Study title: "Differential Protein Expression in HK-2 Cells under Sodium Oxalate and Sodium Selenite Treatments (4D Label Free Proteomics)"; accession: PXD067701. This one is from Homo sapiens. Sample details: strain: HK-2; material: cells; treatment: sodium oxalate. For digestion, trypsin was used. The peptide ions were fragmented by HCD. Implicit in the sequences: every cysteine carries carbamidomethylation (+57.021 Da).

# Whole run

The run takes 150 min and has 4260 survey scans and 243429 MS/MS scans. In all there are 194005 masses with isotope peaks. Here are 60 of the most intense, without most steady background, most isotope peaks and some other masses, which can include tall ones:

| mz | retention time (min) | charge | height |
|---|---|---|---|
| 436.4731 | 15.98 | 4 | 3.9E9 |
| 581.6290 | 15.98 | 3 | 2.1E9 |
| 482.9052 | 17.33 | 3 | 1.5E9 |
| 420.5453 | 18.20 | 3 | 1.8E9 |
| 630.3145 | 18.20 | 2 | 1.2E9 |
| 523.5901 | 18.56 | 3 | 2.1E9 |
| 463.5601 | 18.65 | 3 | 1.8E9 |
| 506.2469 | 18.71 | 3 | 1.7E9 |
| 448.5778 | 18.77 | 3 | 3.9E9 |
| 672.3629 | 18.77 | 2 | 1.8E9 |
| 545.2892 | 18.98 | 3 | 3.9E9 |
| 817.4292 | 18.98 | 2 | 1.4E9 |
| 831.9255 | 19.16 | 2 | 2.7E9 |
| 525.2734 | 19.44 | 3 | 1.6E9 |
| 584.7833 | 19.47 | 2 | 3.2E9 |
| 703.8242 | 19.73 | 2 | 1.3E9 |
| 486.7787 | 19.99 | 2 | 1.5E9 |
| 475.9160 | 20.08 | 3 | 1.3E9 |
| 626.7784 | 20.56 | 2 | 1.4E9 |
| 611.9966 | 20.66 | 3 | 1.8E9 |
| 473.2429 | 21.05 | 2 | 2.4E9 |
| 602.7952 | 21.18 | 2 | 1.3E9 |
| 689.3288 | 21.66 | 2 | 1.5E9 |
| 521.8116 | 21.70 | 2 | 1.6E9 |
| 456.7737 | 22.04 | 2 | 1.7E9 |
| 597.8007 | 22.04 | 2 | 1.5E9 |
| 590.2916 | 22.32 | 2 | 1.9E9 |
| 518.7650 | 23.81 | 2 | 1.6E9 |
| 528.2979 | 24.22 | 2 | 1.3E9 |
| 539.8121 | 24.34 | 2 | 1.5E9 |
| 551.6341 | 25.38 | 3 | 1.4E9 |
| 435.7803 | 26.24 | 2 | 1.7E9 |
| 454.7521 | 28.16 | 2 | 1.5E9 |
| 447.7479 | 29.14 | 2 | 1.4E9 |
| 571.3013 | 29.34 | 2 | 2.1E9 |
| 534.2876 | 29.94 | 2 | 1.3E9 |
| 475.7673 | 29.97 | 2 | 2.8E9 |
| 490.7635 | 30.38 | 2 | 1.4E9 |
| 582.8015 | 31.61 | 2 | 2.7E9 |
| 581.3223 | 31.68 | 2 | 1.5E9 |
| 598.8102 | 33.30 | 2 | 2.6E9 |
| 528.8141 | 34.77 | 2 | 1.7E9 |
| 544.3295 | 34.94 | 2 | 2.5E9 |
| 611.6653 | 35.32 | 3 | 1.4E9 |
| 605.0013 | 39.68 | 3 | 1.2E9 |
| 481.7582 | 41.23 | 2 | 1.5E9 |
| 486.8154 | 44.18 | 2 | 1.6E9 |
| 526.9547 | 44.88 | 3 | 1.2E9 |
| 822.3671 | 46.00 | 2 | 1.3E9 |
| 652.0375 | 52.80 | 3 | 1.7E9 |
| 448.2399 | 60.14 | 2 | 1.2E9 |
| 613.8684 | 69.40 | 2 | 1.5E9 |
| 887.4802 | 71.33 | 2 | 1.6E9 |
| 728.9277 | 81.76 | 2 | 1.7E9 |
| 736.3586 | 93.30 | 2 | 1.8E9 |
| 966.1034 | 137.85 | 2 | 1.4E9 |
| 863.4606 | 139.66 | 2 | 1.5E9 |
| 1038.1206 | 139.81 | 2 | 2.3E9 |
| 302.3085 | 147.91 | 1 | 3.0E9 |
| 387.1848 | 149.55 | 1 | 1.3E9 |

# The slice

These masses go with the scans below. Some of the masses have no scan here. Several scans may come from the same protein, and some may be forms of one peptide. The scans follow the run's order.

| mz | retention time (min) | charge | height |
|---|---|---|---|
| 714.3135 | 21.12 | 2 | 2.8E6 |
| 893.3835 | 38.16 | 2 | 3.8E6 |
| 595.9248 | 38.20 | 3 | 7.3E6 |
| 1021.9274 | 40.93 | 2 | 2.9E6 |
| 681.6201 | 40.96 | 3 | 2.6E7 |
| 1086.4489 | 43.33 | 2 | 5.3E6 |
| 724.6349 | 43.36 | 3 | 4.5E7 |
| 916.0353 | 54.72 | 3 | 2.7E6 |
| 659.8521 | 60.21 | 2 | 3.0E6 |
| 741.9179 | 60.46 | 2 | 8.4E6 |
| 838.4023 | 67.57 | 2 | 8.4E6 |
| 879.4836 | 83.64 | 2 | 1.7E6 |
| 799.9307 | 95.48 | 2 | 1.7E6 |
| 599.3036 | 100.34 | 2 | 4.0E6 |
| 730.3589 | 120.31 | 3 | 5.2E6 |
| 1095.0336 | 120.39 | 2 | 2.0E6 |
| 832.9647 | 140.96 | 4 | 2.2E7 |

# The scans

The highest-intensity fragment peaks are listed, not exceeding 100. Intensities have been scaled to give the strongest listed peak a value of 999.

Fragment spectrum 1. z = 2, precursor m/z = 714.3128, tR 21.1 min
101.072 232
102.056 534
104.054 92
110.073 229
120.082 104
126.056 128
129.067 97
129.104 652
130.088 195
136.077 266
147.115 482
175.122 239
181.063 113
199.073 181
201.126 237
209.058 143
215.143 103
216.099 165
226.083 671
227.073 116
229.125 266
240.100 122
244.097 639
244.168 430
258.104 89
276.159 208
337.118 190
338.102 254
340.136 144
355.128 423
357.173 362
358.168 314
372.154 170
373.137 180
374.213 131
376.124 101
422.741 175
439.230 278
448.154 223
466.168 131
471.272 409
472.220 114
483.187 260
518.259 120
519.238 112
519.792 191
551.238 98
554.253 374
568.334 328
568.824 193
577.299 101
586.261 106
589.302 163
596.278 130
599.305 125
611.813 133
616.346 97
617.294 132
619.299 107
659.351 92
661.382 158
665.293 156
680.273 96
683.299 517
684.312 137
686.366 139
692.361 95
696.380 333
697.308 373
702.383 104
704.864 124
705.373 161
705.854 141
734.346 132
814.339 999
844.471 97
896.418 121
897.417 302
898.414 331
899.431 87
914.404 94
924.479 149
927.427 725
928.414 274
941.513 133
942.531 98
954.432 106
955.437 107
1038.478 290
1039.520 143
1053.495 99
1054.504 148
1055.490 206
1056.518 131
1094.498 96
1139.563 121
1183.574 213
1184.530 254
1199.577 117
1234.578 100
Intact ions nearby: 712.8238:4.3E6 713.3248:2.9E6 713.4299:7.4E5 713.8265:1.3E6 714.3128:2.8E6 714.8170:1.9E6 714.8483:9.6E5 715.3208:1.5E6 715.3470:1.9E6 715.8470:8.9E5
Annotated peaks: 814.339 (y(6)+) | 927.427 (y(7)+) | 226.083 (b(2)-H2O+) | 129.104 (y(1)-H2O+) | 244.097 (b(2)+) | 102.056 (a(1)+) | 683.299 (y(5)+) | 147.115 (y(1)+) | 355.128 (b(3)-H2O+) | 554.253 (y(4)+) | 439.230 (y(3)+) | 136.077 (imm(Y)) | 483.187 (b(4)-H2O+) | 1184.530 (y(9)+) | 101.072 (imm(Q)) | 276.159 (y(2)+) | 1055.490 (y(8)+) | 130.088 (y(1)-NH3+) | 373.137 (b(3)+) | 372.154 (internal NEQ) | 216.099 (a(2)+) | 665.293 (y(5)-H2O+) | 596.278 (b(5)-H2O+) | 519.238 (y(8)-H2O++) | 376.124 (internal MED) | 104.054 (imm(M))
Peptide call: ENEQLMEDYEK [confident]
Source protein: Alpha-actinin-1 (ACTN1, P12814)

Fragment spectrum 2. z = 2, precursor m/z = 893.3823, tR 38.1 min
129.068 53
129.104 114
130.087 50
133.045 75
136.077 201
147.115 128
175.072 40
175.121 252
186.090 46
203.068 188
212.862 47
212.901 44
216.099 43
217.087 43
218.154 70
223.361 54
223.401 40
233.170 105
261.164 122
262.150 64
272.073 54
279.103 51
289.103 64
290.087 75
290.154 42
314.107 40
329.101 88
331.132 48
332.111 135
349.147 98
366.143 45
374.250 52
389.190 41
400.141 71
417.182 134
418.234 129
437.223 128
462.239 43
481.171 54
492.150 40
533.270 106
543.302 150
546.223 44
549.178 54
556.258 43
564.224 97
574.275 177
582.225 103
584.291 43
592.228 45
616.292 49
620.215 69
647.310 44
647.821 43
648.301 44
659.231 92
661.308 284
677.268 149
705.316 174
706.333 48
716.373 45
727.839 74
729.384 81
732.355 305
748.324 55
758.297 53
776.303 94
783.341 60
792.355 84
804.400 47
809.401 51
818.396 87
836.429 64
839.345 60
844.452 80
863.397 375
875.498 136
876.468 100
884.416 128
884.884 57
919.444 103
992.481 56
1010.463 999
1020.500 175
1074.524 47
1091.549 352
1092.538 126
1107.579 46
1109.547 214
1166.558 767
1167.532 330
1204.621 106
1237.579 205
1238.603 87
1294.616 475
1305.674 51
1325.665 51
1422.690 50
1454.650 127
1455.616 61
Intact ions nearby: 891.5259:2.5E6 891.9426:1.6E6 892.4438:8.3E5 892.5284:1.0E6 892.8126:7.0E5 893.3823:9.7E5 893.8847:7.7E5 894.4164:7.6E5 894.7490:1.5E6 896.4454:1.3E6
Annotated peaks: 1010.463 (y(8)+) | 1166.558 (y(10)+) | 1294.616 (y(12)+) | 863.397 (y(7)+) | 732.355 (y(6)+) | 661.308 (y(5)+) | 175.121 (y(1)+) | 1109.547 (y(9)+) | 1237.579 (y(11)+) | 203.068 (b(2)+) | 574.275 (y(4)+) | 332.111 (b(3)+) | 437.223 (y(3)+) | 1454.650 (y(13)+) | 776.303 (b(8)+) | 792.355 (y(14)++) | 133.045 (imm(C(cam))) | 727.839 (y(13)++) | 620.215 (b(6)+) | 289.103 (internal CGA) | 783.341 (y(14)-H2O++) | 884.884 (precursor-NH3++) | 549.178 (b(5)+) | 129.068 (internal GA) | 758.297 (b(8)-H2O+) | 186.090 (internal GAG) | 647.821 (y(12)++) | 556.258 (y(4)-H2O+) | 290.154 (y(2)+) | 175.072 (a(2)+) | 492.150 (b(4)+) | 314.107 (b(3)-H2O+)
Peptide call: SDECGAGVFMASHFDR [confident]
Source protein: Ubiquitin-ribosomal protein eS31 fusion protein (RPS27A, P62979)

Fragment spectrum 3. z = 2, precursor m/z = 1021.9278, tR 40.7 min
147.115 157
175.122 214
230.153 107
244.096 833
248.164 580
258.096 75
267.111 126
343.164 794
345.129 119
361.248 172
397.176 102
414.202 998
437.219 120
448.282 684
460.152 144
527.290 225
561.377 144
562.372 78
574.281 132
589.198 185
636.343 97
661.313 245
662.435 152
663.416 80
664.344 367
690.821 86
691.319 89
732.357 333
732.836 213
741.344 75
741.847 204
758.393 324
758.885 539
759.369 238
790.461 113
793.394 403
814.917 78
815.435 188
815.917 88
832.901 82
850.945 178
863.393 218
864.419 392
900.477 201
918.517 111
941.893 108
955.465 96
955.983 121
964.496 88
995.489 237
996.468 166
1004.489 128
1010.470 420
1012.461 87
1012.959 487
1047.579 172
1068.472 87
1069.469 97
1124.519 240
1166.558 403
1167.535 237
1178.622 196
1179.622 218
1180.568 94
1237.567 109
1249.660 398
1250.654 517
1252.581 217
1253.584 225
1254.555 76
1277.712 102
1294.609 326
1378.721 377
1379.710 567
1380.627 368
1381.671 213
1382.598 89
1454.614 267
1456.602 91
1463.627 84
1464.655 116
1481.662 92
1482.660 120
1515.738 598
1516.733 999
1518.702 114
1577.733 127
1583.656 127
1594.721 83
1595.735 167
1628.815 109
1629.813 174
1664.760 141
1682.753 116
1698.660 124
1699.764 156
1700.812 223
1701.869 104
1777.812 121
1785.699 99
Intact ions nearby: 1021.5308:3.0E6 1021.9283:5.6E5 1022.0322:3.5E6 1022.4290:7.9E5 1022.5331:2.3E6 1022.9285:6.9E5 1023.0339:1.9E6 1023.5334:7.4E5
Relative to scan 2, the neutral mass is about 257.09 Da heavier. The peaks in common include that scan's y(4)+, y(5)+, y(6)+, y(7)+, y(8)+, y(10)+, y(11)+ and y(12)+. Shifted by that mass: that scan's b(2)+ to 460.152 (b(4)+ here), b(3)+ to 589.198 (b(5)+ here).
Annotated peaks: 1010.470 (y(8)+) | 1166.558 (y(10)+) | 732.357 (y(6)+) | 1294.609 (y(12)+) | 1454.614 (y(13)+) | 661.313 (y(5)+) | 863.393 (y(7)+) | 175.122 (y(1)+) | 589.198 (b(5)+) | 460.152 (b(4)+) | 574.281 (y(4)+) | 1583.656 (y(14)+) | 437.219 (y(3)+) | 345.129 (b(3)+) | 1237.567 (y(11)+) | 941.893 (y(17)++) | 1785.699 (y(16)+) | 258.096 (b(2)+)
Peptide call: CPSDECGAGVFMASHFDR [confident]
Source protein: Ubiquitin-ribosomal protein eS31 fusion protein (RPS27A, P62979)

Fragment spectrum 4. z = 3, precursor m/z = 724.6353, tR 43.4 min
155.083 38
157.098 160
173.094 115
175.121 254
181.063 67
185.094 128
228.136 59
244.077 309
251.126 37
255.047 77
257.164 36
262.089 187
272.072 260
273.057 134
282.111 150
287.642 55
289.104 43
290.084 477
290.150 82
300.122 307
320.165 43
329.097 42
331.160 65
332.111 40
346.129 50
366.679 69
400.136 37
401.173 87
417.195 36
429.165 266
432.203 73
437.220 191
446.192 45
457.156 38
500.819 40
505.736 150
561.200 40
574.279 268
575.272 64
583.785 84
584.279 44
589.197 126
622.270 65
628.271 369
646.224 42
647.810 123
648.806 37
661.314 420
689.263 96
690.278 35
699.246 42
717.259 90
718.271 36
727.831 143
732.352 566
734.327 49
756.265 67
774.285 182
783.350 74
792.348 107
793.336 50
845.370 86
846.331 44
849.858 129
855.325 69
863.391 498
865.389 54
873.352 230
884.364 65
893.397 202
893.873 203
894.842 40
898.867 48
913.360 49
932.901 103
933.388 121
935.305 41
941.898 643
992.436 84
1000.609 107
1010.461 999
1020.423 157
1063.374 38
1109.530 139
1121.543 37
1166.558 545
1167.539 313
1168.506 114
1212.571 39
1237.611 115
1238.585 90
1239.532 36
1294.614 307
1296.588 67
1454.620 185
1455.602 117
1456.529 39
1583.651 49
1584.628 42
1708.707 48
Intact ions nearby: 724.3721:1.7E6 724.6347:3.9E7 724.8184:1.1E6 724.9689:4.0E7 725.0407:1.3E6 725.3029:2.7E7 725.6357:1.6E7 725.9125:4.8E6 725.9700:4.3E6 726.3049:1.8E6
Relative to scan 3, the neutral mass is about 129.04 Da heavier. Recurring here: scan 3's y(4)+, y(5)+, y(6)+, y(7)+, y(8)+, y(10)+, y(12)+ and y(17)++. Shifted by that mass: that scan's b(4)+ to 589.197 (b(5)+ here).
Annotated peaks: 1010.461 (y(8)+) | 941.898 (y(17)++) | 732.352 (y(6)+) | 1166.558 (y(10)+) | 863.391 (y(7)+) | 290.084 (b(2)+) | 661.314 (y(5)+) | 628.271 (y(17)+++) | 1294.614 (y(12)+) | 300.122 (internal PSD) | 574.279 (y(4)+) | 429.165 (internal PSDE) | 272.072 (b(2)-H2O+) | 175.121 (y(1)+) | 437.220 (y(3)+) | 262.089 (a(2)+) | 157.098 (internal GV) | 505.736 (y(8)++) | 282.111 (internal PSD-H2O) | 727.831 (y(13)++) | 1109.530 (y(9)+) | 849.858 (y(15)++) | 185.094 (internal PS) | 589.197 (b(5)+) | 647.810 (y(12)++) | 933.388 (y(17)-NH3++) | 1237.611 (y(11)+) | 792.348 (y(14)++) | 932.901 (y(17)-H2O++) | 845.370 (y(7)-H2O+) | 583.785 (y(10)++) | 290.150 (y(2)+) | 783.350 (y(14)-H2O++) | 432.203 (y(7)++) | 366.679 (y(6)++) | 331.160 (y(5)++) | 884.364 (y(16)-H2O++) | 575.272 (y(10)-NH3++) | 228.136 (internal AGV) | 287.642 (y(4)++) | 646.224 (internal PSDECG) | 935.305 (b(8)+) | 332.111 (internal SDE) | 561.200 (a(5)+)
Peptide call: ECPSDECGAGVFMASHFDR [confident]
Source protein: Ubiquitin-ribosomal protein eS31 fusion protein (RPS27A, P62979)

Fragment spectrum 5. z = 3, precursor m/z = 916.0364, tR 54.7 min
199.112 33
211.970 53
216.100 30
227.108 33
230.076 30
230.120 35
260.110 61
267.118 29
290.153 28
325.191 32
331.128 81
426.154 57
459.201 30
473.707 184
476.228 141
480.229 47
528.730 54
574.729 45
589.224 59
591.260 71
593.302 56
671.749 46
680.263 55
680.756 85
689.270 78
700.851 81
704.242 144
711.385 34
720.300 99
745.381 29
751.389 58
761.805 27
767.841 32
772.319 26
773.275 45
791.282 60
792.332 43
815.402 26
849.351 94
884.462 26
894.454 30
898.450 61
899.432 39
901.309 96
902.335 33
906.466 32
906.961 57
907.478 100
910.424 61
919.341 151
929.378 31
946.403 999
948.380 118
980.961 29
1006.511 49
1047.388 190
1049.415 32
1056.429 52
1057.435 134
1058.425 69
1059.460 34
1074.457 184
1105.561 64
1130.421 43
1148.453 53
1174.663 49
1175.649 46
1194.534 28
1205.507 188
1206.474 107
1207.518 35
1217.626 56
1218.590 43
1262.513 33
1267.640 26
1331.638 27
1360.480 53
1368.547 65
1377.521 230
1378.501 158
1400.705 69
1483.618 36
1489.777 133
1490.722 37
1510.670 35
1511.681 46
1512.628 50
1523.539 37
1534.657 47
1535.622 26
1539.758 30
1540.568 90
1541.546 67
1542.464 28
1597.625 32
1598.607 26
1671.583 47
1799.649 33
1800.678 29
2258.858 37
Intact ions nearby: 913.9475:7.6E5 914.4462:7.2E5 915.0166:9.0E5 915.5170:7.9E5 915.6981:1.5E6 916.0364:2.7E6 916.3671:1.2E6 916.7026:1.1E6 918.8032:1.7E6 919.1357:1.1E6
Annotated peaks: 946.403 (y(7)+) | 1205.507 (y(9)+) | 473.707 (y(7)++) | 1074.457 (y(8)+) | 1378.501 (b(11)+) | 476.228 (y(3)+) | 1057.435 (y(8)-NH3+) | 720.300 (y(5)+) | 849.351 (y(6)+) | 680.756 (b(11)-H2O++) | 331.128 (internal DSQ) | 591.260 (y(4)+) | 1541.546 (b(12)+) | 1368.547 (y(10)+) | 528.730 (y(8)-H2O++) | 1360.480 (b(11)-H2O+) | 1056.429 (y(8)-H2O+) | 1523.539 (b(12)-H2O+) | 1483.618 (y(11)+) | 902.335 (b(7)-H2O+) | 1597.625 (y(12)+) | 929.378 (y(7)-NH3+) | 459.201 (y(3)-NH3+) | 1800.678 (b(14)+) | 290.153 (y(2)+)
Peptide call: [+43.0058]-MDHYDSQQTNDYMQPEEDWDR [unlikely]
Source protein: Alpha-actinin-1 (ACTN1, P12814), if the peptide is right

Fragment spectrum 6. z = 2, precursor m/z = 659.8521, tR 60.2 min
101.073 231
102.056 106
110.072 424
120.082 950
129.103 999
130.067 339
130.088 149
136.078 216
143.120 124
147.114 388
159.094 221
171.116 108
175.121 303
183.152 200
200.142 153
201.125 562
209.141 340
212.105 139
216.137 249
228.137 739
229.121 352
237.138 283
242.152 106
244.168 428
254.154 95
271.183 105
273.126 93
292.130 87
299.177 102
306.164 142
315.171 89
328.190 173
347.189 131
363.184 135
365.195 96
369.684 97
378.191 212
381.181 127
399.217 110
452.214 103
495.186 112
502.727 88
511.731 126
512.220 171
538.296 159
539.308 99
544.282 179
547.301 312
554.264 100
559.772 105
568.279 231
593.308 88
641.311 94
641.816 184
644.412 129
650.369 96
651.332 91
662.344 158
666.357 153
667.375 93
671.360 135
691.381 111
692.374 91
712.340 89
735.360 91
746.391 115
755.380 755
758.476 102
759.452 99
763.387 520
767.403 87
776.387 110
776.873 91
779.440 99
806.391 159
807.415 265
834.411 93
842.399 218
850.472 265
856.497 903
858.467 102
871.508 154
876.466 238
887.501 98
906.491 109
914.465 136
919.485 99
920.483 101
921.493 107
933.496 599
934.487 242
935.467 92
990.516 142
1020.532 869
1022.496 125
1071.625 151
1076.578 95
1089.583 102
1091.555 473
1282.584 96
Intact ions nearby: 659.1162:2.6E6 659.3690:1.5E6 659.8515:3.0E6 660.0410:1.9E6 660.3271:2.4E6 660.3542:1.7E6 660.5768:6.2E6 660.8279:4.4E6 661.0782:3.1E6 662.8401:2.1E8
Annotated peaks: 1020.532 (y(9)+) | 228.137 (b(3)+) | 933.496 (y(8)+) | 763.387 (y(6)+) | 1091.555 (y(10)+) | 547.301 (y(4)+) | 175.121 (y(1)+) | 876.466 (y(7)+) | 101.073 (imm(Q)) | 538.296 (b(7)-H2O+) | 662.344 (y(5)+) | 200.142 (a(3)+) | 306.164 (y(2)+) | 242.152 (internal GIA) | 299.177 (b(4)+) | 858.467 (y(7)-H2O+) | 651.332 (precursor-NH3++)
Peptide call: GGIASGLTDQLMR [confident]
Source protein: Nucleolysin TIAR (TIAL1, Q01085)

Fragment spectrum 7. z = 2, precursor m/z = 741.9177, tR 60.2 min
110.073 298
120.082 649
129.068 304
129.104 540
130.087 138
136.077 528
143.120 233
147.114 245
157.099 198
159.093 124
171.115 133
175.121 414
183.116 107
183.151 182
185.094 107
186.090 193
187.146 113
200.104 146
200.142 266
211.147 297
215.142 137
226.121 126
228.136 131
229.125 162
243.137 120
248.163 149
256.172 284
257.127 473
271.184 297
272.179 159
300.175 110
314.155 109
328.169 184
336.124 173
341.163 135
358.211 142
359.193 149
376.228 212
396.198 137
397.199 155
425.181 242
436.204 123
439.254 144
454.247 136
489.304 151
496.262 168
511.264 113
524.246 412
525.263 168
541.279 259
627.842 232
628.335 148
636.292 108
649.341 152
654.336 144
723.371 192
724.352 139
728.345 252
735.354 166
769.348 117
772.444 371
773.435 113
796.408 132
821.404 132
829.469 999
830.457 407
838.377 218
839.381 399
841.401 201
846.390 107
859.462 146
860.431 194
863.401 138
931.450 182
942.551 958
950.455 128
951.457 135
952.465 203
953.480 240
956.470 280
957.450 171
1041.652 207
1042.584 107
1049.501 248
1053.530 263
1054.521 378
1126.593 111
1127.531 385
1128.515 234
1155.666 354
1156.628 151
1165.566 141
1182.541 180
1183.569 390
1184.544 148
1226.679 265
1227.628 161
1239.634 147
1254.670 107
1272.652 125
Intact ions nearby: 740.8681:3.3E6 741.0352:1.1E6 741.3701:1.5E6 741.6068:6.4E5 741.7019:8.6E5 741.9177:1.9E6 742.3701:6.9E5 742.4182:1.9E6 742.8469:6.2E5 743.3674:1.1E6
Annotated peaks: 829.469 (y(7)+) | 942.551 (y(8)+) | 129.104 (y(1)-H2O+) | 257.127 (b(3)+) | 772.444 (y(6)+) | 1155.666 (y(10)+) | 129.068 (b(2)+) | 541.279 (b(6)+) | 147.114 (y(1)+) | 425.181 (b(5)-NH3+) | 328.169 (b(4)+) | 489.304 (y(4)+) | 359.193 (y(3)-NH3+) | 248.163 (y(2)+) | 358.211 (y(3)-H2O+) | 130.087 (y(1)-NH3+) | 454.247 (internal IGPW) | 341.163 (internal GPW) | 159.093 (imm(W))
Peptide call: GAQANVIGPWIQTK [confident]
Source protein: Alpha-actinin-1 (ACTN1, P12814)

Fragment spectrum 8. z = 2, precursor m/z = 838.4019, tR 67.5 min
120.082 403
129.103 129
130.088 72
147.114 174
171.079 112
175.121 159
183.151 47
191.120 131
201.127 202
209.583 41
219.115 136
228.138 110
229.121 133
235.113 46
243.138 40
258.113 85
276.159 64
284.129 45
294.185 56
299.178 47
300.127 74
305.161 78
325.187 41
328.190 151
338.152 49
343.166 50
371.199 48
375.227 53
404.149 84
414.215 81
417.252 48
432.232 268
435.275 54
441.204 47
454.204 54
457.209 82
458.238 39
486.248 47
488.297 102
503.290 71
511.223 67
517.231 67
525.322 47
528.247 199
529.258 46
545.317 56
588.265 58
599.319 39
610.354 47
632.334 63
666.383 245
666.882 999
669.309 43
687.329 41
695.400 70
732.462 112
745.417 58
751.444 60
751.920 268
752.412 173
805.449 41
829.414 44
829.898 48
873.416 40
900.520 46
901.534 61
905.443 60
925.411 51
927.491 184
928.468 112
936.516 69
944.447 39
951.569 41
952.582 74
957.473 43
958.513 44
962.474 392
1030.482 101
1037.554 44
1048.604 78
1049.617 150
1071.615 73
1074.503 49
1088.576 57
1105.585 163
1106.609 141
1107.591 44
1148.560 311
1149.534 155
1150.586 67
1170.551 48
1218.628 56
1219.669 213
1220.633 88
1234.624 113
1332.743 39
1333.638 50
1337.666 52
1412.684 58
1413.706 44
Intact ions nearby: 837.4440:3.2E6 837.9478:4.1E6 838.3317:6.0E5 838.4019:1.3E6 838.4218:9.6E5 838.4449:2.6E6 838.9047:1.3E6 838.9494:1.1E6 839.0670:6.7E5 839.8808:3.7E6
Annotated peaks: 962.474 (y(8)+) | 1148.560 (y(9)+) | 201.127 (a(2)+) | 528.247 (b(5)+) | 147.114 (y(1)+) | 229.121 (b(2)+) | 129.103 (y(1)-H2O+) | 457.209 (b(4)+) | 130.088 (y(1)-NH3+) | 503.290 (y(4)+) | 517.231 (internal WGCL) | 511.223 (b(5)-NH3+) | 276.159 (y(2)+) | 632.334 (y(5)+) | 905.443 (y(7)+) | 745.417 (y(6)+) | 375.227 (y(3)+) | 343.166 (b(3)+) | 1333.638 (y(11)+) | 371.199 (internal LEQ)
Peptide call: DINNAWGCLEQVEK [confident]
Source protein: Alpha-actinin-1 (ACTN1, P12814)

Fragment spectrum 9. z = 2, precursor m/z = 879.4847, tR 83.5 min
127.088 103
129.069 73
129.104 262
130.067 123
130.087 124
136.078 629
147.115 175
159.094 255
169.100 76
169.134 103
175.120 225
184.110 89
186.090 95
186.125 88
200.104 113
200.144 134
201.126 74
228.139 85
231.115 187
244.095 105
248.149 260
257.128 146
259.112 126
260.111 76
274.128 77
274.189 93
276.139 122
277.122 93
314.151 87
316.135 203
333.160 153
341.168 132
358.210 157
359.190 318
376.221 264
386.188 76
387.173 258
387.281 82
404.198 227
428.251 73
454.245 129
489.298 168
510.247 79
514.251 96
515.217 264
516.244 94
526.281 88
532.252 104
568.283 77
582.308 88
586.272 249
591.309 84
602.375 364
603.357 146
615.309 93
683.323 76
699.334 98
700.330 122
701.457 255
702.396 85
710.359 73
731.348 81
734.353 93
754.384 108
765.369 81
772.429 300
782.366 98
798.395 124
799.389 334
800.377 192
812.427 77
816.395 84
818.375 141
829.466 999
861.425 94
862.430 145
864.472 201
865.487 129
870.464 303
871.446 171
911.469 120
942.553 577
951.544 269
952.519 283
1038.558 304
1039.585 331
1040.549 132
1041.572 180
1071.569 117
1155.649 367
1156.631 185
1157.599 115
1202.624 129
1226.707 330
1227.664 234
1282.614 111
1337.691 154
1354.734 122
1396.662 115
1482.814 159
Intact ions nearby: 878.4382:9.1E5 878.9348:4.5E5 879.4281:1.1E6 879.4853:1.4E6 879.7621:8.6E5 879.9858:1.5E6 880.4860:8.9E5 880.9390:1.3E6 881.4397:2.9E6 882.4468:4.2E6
Relative to scan 7, the neutral mass is about 275.13 Da heavier. Shared peaks include that scan's y(1)+, y(4)+, y(6)+, y(7)+, y(8)+ and y(10)+. Moved by the same mass: scan 7's b(2)+ to 404.198 (b(4)+ here), b(3)+ to 532.252 (b(5)+ here), b(6)+ to 816.395 (b(8)+ here).
Annotated peaks: 829.466 (y(7)+) | 942.553 (y(8)+) | 1155.649 (y(10)+) | 799.389 (b(8)-NH3+) | 1226.707 (y(11)+) | 359.190 (y(3)-NH3+) | 870.464 (precursor-H2O++) | 772.429 (y(6)+) | 376.221 (y(3)+) | 515.217 (b(5)-NH3+) | 129.104 (y(1)-H2O+) | 387.173 (b(4)-NH3+) | 159.094 (imm(W)) | 586.272 (b(6)-NH3+) | 404.198 (b(4)+) | 316.135 (b(3)-NH3+) | 147.115 (y(1)+) | 489.298 (y(4)+) | 1482.814 (y(14)+) | 358.210 (y(3)-H2O+) | 333.160 (b(3)+) | 257.128 (internal GAQ) | 454.245 (internal IGPW) | 259.112 (b(2)-NH3+) | 798.395 (b(8)-H2O+) | 130.087 (y(1)-NH3+) | 276.139 (b(2)+) | 1354.734 (y(12)+) | 911.469 (b(9)-H2O+) | 200.104 (internal AQ) | 532.252 (b(5)+) | 699.334 (b(7)-H2O+) | 514.251 (b(5)-H2O+) | 816.395 (b(8)+) | 812.427 (y(7)-NH3+) | 386.188 (b(4)-H2O+)
Peptide call: QFGAQANVIGPWIQTK [confident]
Source protein: Alpha-actinin-1 (ACTN1, P12814)

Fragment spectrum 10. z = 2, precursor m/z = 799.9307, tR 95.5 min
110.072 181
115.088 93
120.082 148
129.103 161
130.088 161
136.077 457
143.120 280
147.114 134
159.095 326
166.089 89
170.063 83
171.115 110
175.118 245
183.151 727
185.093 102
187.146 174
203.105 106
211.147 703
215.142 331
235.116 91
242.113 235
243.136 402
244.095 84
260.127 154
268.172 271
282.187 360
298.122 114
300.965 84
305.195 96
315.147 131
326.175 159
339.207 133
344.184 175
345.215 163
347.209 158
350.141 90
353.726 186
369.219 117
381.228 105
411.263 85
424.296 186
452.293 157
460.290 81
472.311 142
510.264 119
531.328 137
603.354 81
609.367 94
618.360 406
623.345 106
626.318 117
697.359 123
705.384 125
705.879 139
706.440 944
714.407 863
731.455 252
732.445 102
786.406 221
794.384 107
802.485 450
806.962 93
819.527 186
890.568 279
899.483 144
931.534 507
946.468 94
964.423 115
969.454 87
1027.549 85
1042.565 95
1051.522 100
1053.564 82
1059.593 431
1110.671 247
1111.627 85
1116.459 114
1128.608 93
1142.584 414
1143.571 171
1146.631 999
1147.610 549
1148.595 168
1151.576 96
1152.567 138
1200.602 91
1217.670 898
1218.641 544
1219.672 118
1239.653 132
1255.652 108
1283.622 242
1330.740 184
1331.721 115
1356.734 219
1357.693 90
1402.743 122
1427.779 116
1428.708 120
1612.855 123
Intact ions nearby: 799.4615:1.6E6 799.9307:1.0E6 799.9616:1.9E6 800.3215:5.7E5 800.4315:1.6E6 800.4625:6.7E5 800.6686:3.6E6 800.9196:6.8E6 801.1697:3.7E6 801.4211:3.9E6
Annotated peaks: 1218.641 (b(10)+) | 136.077 (imm(Y)) | 1142.584 (y(9)+) | 243.136 (b(2)+) | 215.142 (a(2)+) | 786.406 (y(6)+) | 1356.734 (y(11)+) | 344.184 (b(3)+) | 129.103 (y(1)-H2O+) | 130.088 (y(1)-NH3+) | 326.175 (b(3)-H2O+) | 899.483 (y(7)+) | 147.114 (y(1)+) | 510.264 (y(4)+) | 1255.652 (y(10)+) | 623.345 (y(5)+) | 1200.602 (b(10)-H2O+) | 1027.549 (y(8)+)
Peptide call: LETIDQLYLEYAK [confident]
Source protein: Alpha-actinin-1 (ACTN1, P12814)

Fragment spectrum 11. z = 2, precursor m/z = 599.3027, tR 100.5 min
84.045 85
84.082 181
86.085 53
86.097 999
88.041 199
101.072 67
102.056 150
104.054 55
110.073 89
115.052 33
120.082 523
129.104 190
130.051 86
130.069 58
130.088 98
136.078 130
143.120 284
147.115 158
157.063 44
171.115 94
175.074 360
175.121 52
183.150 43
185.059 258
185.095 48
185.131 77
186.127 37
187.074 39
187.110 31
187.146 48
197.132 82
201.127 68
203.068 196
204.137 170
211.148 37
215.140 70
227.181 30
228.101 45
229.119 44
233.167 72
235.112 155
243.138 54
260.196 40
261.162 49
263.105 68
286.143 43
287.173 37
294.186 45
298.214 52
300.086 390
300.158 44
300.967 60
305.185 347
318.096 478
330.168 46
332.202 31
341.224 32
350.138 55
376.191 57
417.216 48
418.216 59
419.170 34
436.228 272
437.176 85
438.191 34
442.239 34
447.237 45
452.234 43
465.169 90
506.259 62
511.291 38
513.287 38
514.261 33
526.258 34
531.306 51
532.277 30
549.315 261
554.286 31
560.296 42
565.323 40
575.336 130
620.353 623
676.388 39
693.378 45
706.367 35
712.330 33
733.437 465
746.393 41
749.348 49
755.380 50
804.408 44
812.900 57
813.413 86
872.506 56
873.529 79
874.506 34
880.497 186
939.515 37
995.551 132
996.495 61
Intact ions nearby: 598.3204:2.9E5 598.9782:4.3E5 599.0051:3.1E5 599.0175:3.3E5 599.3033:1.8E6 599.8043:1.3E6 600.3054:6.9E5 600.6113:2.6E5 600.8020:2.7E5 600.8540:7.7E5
Annotated peaks: 86.097 (imm(L/I)) | 620.353 (y(6)+) | 120.082 (imm(F)) | 318.096 (b(3)+) | 733.437 (y(7)+) | 300.086 (b(3)-H2O+) | 175.074 (a(2)+) | 305.185 (y(3)+) | 436.228 (y(4)+) | 549.315 (y(5)+) | 185.059 (b(2)-H2O+) | 88.041 (a(1)+) | 203.068 (b(2)+) | 129.104 (y(1)-H2O+) | 880.497 (y(8)+) | 84.082 (imm(K-NH3)) | 204.137 (y(2)+) | 147.115 (y(1)+) | 235.112 (internal DF-CO) | 995.551 (y(9)+) | 130.088 (y(1)-NH3+) | 465.169 (b(4)+) | 185.131 (internal LA) | 233.167 (internal FL-CO) | 263.105 (internal DF) | 418.216 (y(4)-H2O+) | 376.191 (internal DFL) | 350.138 (internal SDF) | 104.054 (imm(M)) | 298.214 (internal LAL) | 531.306 (y(5)-H2O+) | 261.162 (internal FL) | 287.173 (y(3)-H2O+) | 186.127 (y(2)-H2O+) | 332.202 (internal FLA) | 187.110 (y(2)-NH3+) | 532.277 (y(5)-NH3+)
Peptide call: DSDFLALMTGK [confident]
Source protein: Sterol carrier protein 2 (SCP2, P22307)

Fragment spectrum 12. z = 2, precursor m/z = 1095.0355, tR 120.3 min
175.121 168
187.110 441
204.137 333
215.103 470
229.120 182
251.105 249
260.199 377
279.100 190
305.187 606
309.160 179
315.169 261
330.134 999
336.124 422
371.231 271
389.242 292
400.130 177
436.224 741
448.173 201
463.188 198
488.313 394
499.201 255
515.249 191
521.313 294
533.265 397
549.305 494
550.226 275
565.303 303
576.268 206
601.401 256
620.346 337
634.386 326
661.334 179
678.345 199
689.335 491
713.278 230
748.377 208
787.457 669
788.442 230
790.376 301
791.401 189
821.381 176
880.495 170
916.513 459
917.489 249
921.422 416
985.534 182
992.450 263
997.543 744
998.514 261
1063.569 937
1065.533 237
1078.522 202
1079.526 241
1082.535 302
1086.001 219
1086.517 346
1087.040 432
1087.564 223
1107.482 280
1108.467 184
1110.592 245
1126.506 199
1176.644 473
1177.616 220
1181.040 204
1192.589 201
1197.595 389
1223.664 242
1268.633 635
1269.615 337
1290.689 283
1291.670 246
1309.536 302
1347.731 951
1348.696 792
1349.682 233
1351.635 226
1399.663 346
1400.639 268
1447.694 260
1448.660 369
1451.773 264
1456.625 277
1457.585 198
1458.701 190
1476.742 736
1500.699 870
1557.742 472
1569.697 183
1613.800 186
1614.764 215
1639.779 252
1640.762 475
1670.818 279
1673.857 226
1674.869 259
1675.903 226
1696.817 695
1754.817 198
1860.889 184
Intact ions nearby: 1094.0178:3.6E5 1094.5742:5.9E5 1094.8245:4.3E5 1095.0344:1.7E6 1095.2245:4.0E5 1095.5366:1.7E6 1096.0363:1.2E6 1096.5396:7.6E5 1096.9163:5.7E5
Against scan 11, the neutral mass is about 991.47 Da heavier. Recurring here: that scan's y(2)+, y(3)+, y(4)+, y(5)+, y(6)+ and y(8)+. Moved by the same mass: that scan's b(3)+ to 1309.536 (b(12)+ here), b(4)+ to 1456.625 (b(13)+ here).
Annotated peaks: 1500.699 (y(14)+) | 436.224 (y(4)+) | 1696.817 (y(16)-H2O+) | 1268.633 (y(12)+) | 305.187 (y(3)+) | 549.305 (y(5)+) | 689.335 (b(6)+) | 1640.762 (b(15)+) | 187.110 (y(2)-NH3+) | 921.422 (b(8)+) | 533.265 (y(10)-NH3++) | 1197.595 (y(11)+) | 1086.517 (precursor-NH3++) | 1399.663 (y(13)+) | 620.346 (y(6)+) | 204.137 (y(2)+) | 1082.535 (y(10)+) | 1309.536 (b(12)+) | 790.376 (b(7)+) | 1107.482 (b(10)+) | 1456.625 (b(13)+) | 992.450 (b(9)+) | 315.169 (b(3)+) | 1065.533 (y(10)-NH3+) | 1086.001 (precursor-H2O++) | 1613.800 (y(15)+) | 1569.697 (b(14)+) | 661.334 (a(6)+) | 880.495 (y(8)+)
Peptide call: KADCTITMADSDFLALMTGK [confident]
Source protein: Sterol carrier protein 2 (SCP2, P22307)

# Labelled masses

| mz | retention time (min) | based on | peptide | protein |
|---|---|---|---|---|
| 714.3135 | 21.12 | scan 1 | ENEQLMEDYEK | ACTN1 |
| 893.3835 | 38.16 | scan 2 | SDECGAGVFMASHFDR | RPS27A |
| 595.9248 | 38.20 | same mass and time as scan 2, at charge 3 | SDECGAGVFMASHFDR | RPS27A |
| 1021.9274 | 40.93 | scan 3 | CPSDECGAGVFMASHFDR | RPS27A |
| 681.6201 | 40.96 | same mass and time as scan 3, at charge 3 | CPSDECGAGVFMASHFDR | RPS27A |
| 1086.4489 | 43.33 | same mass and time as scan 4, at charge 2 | ECPSDECGAGVFMASHFDR | RPS27A |
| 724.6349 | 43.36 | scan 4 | ECPSDECGAGVFMASHFDR | RPS27A |
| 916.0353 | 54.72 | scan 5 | [+43.0058]-MDHYDSQQTNDYMQPEEDWDR (only a guess) | ACTN1, if the peptide is right |
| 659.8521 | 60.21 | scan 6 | GGIASGLTDQLMR | TIAL1 |
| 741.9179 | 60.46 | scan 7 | GAQANVIGPWIQTK | ACTN1 |
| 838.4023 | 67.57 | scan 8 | DINNAWGCLEQVEK | ACTN1 |
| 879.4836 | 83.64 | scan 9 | QFGAQANVIGPWIQTK | ACTN1 |
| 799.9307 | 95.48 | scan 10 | LETIDQLYLEYAK | ACTN1 |
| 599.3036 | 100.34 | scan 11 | DSDFLALMTGK | SCP2 |
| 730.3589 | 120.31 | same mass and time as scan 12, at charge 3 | KADCTITMADSDFLALMTGK | SCP2 |
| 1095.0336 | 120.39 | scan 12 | KADCTITMADSDFLALMTGK | SCP2 |
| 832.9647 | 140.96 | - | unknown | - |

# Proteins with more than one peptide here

- Scans 1, 7, 8, 9 and 10: 5 peptides of Alpha-actinin-1 (ACTN1, P12814). These scans cover residues 271-281, 363-376, 504-516 and 634-649 of its 892 residues. Scan 5 may belong here too.
- Scans 2, 3 and 4: 3 peptides of Ubiquitin-ribosomal protein eS31 fusion protein (RPS27A, P62979). These scans cover residues 120-138 of its 156 residues.
- Scans 11 and 12: 2 peptides of Sterol carrier protein 2 (SCP2, P22307). These scans cover residues 492-511 of its 547 residues.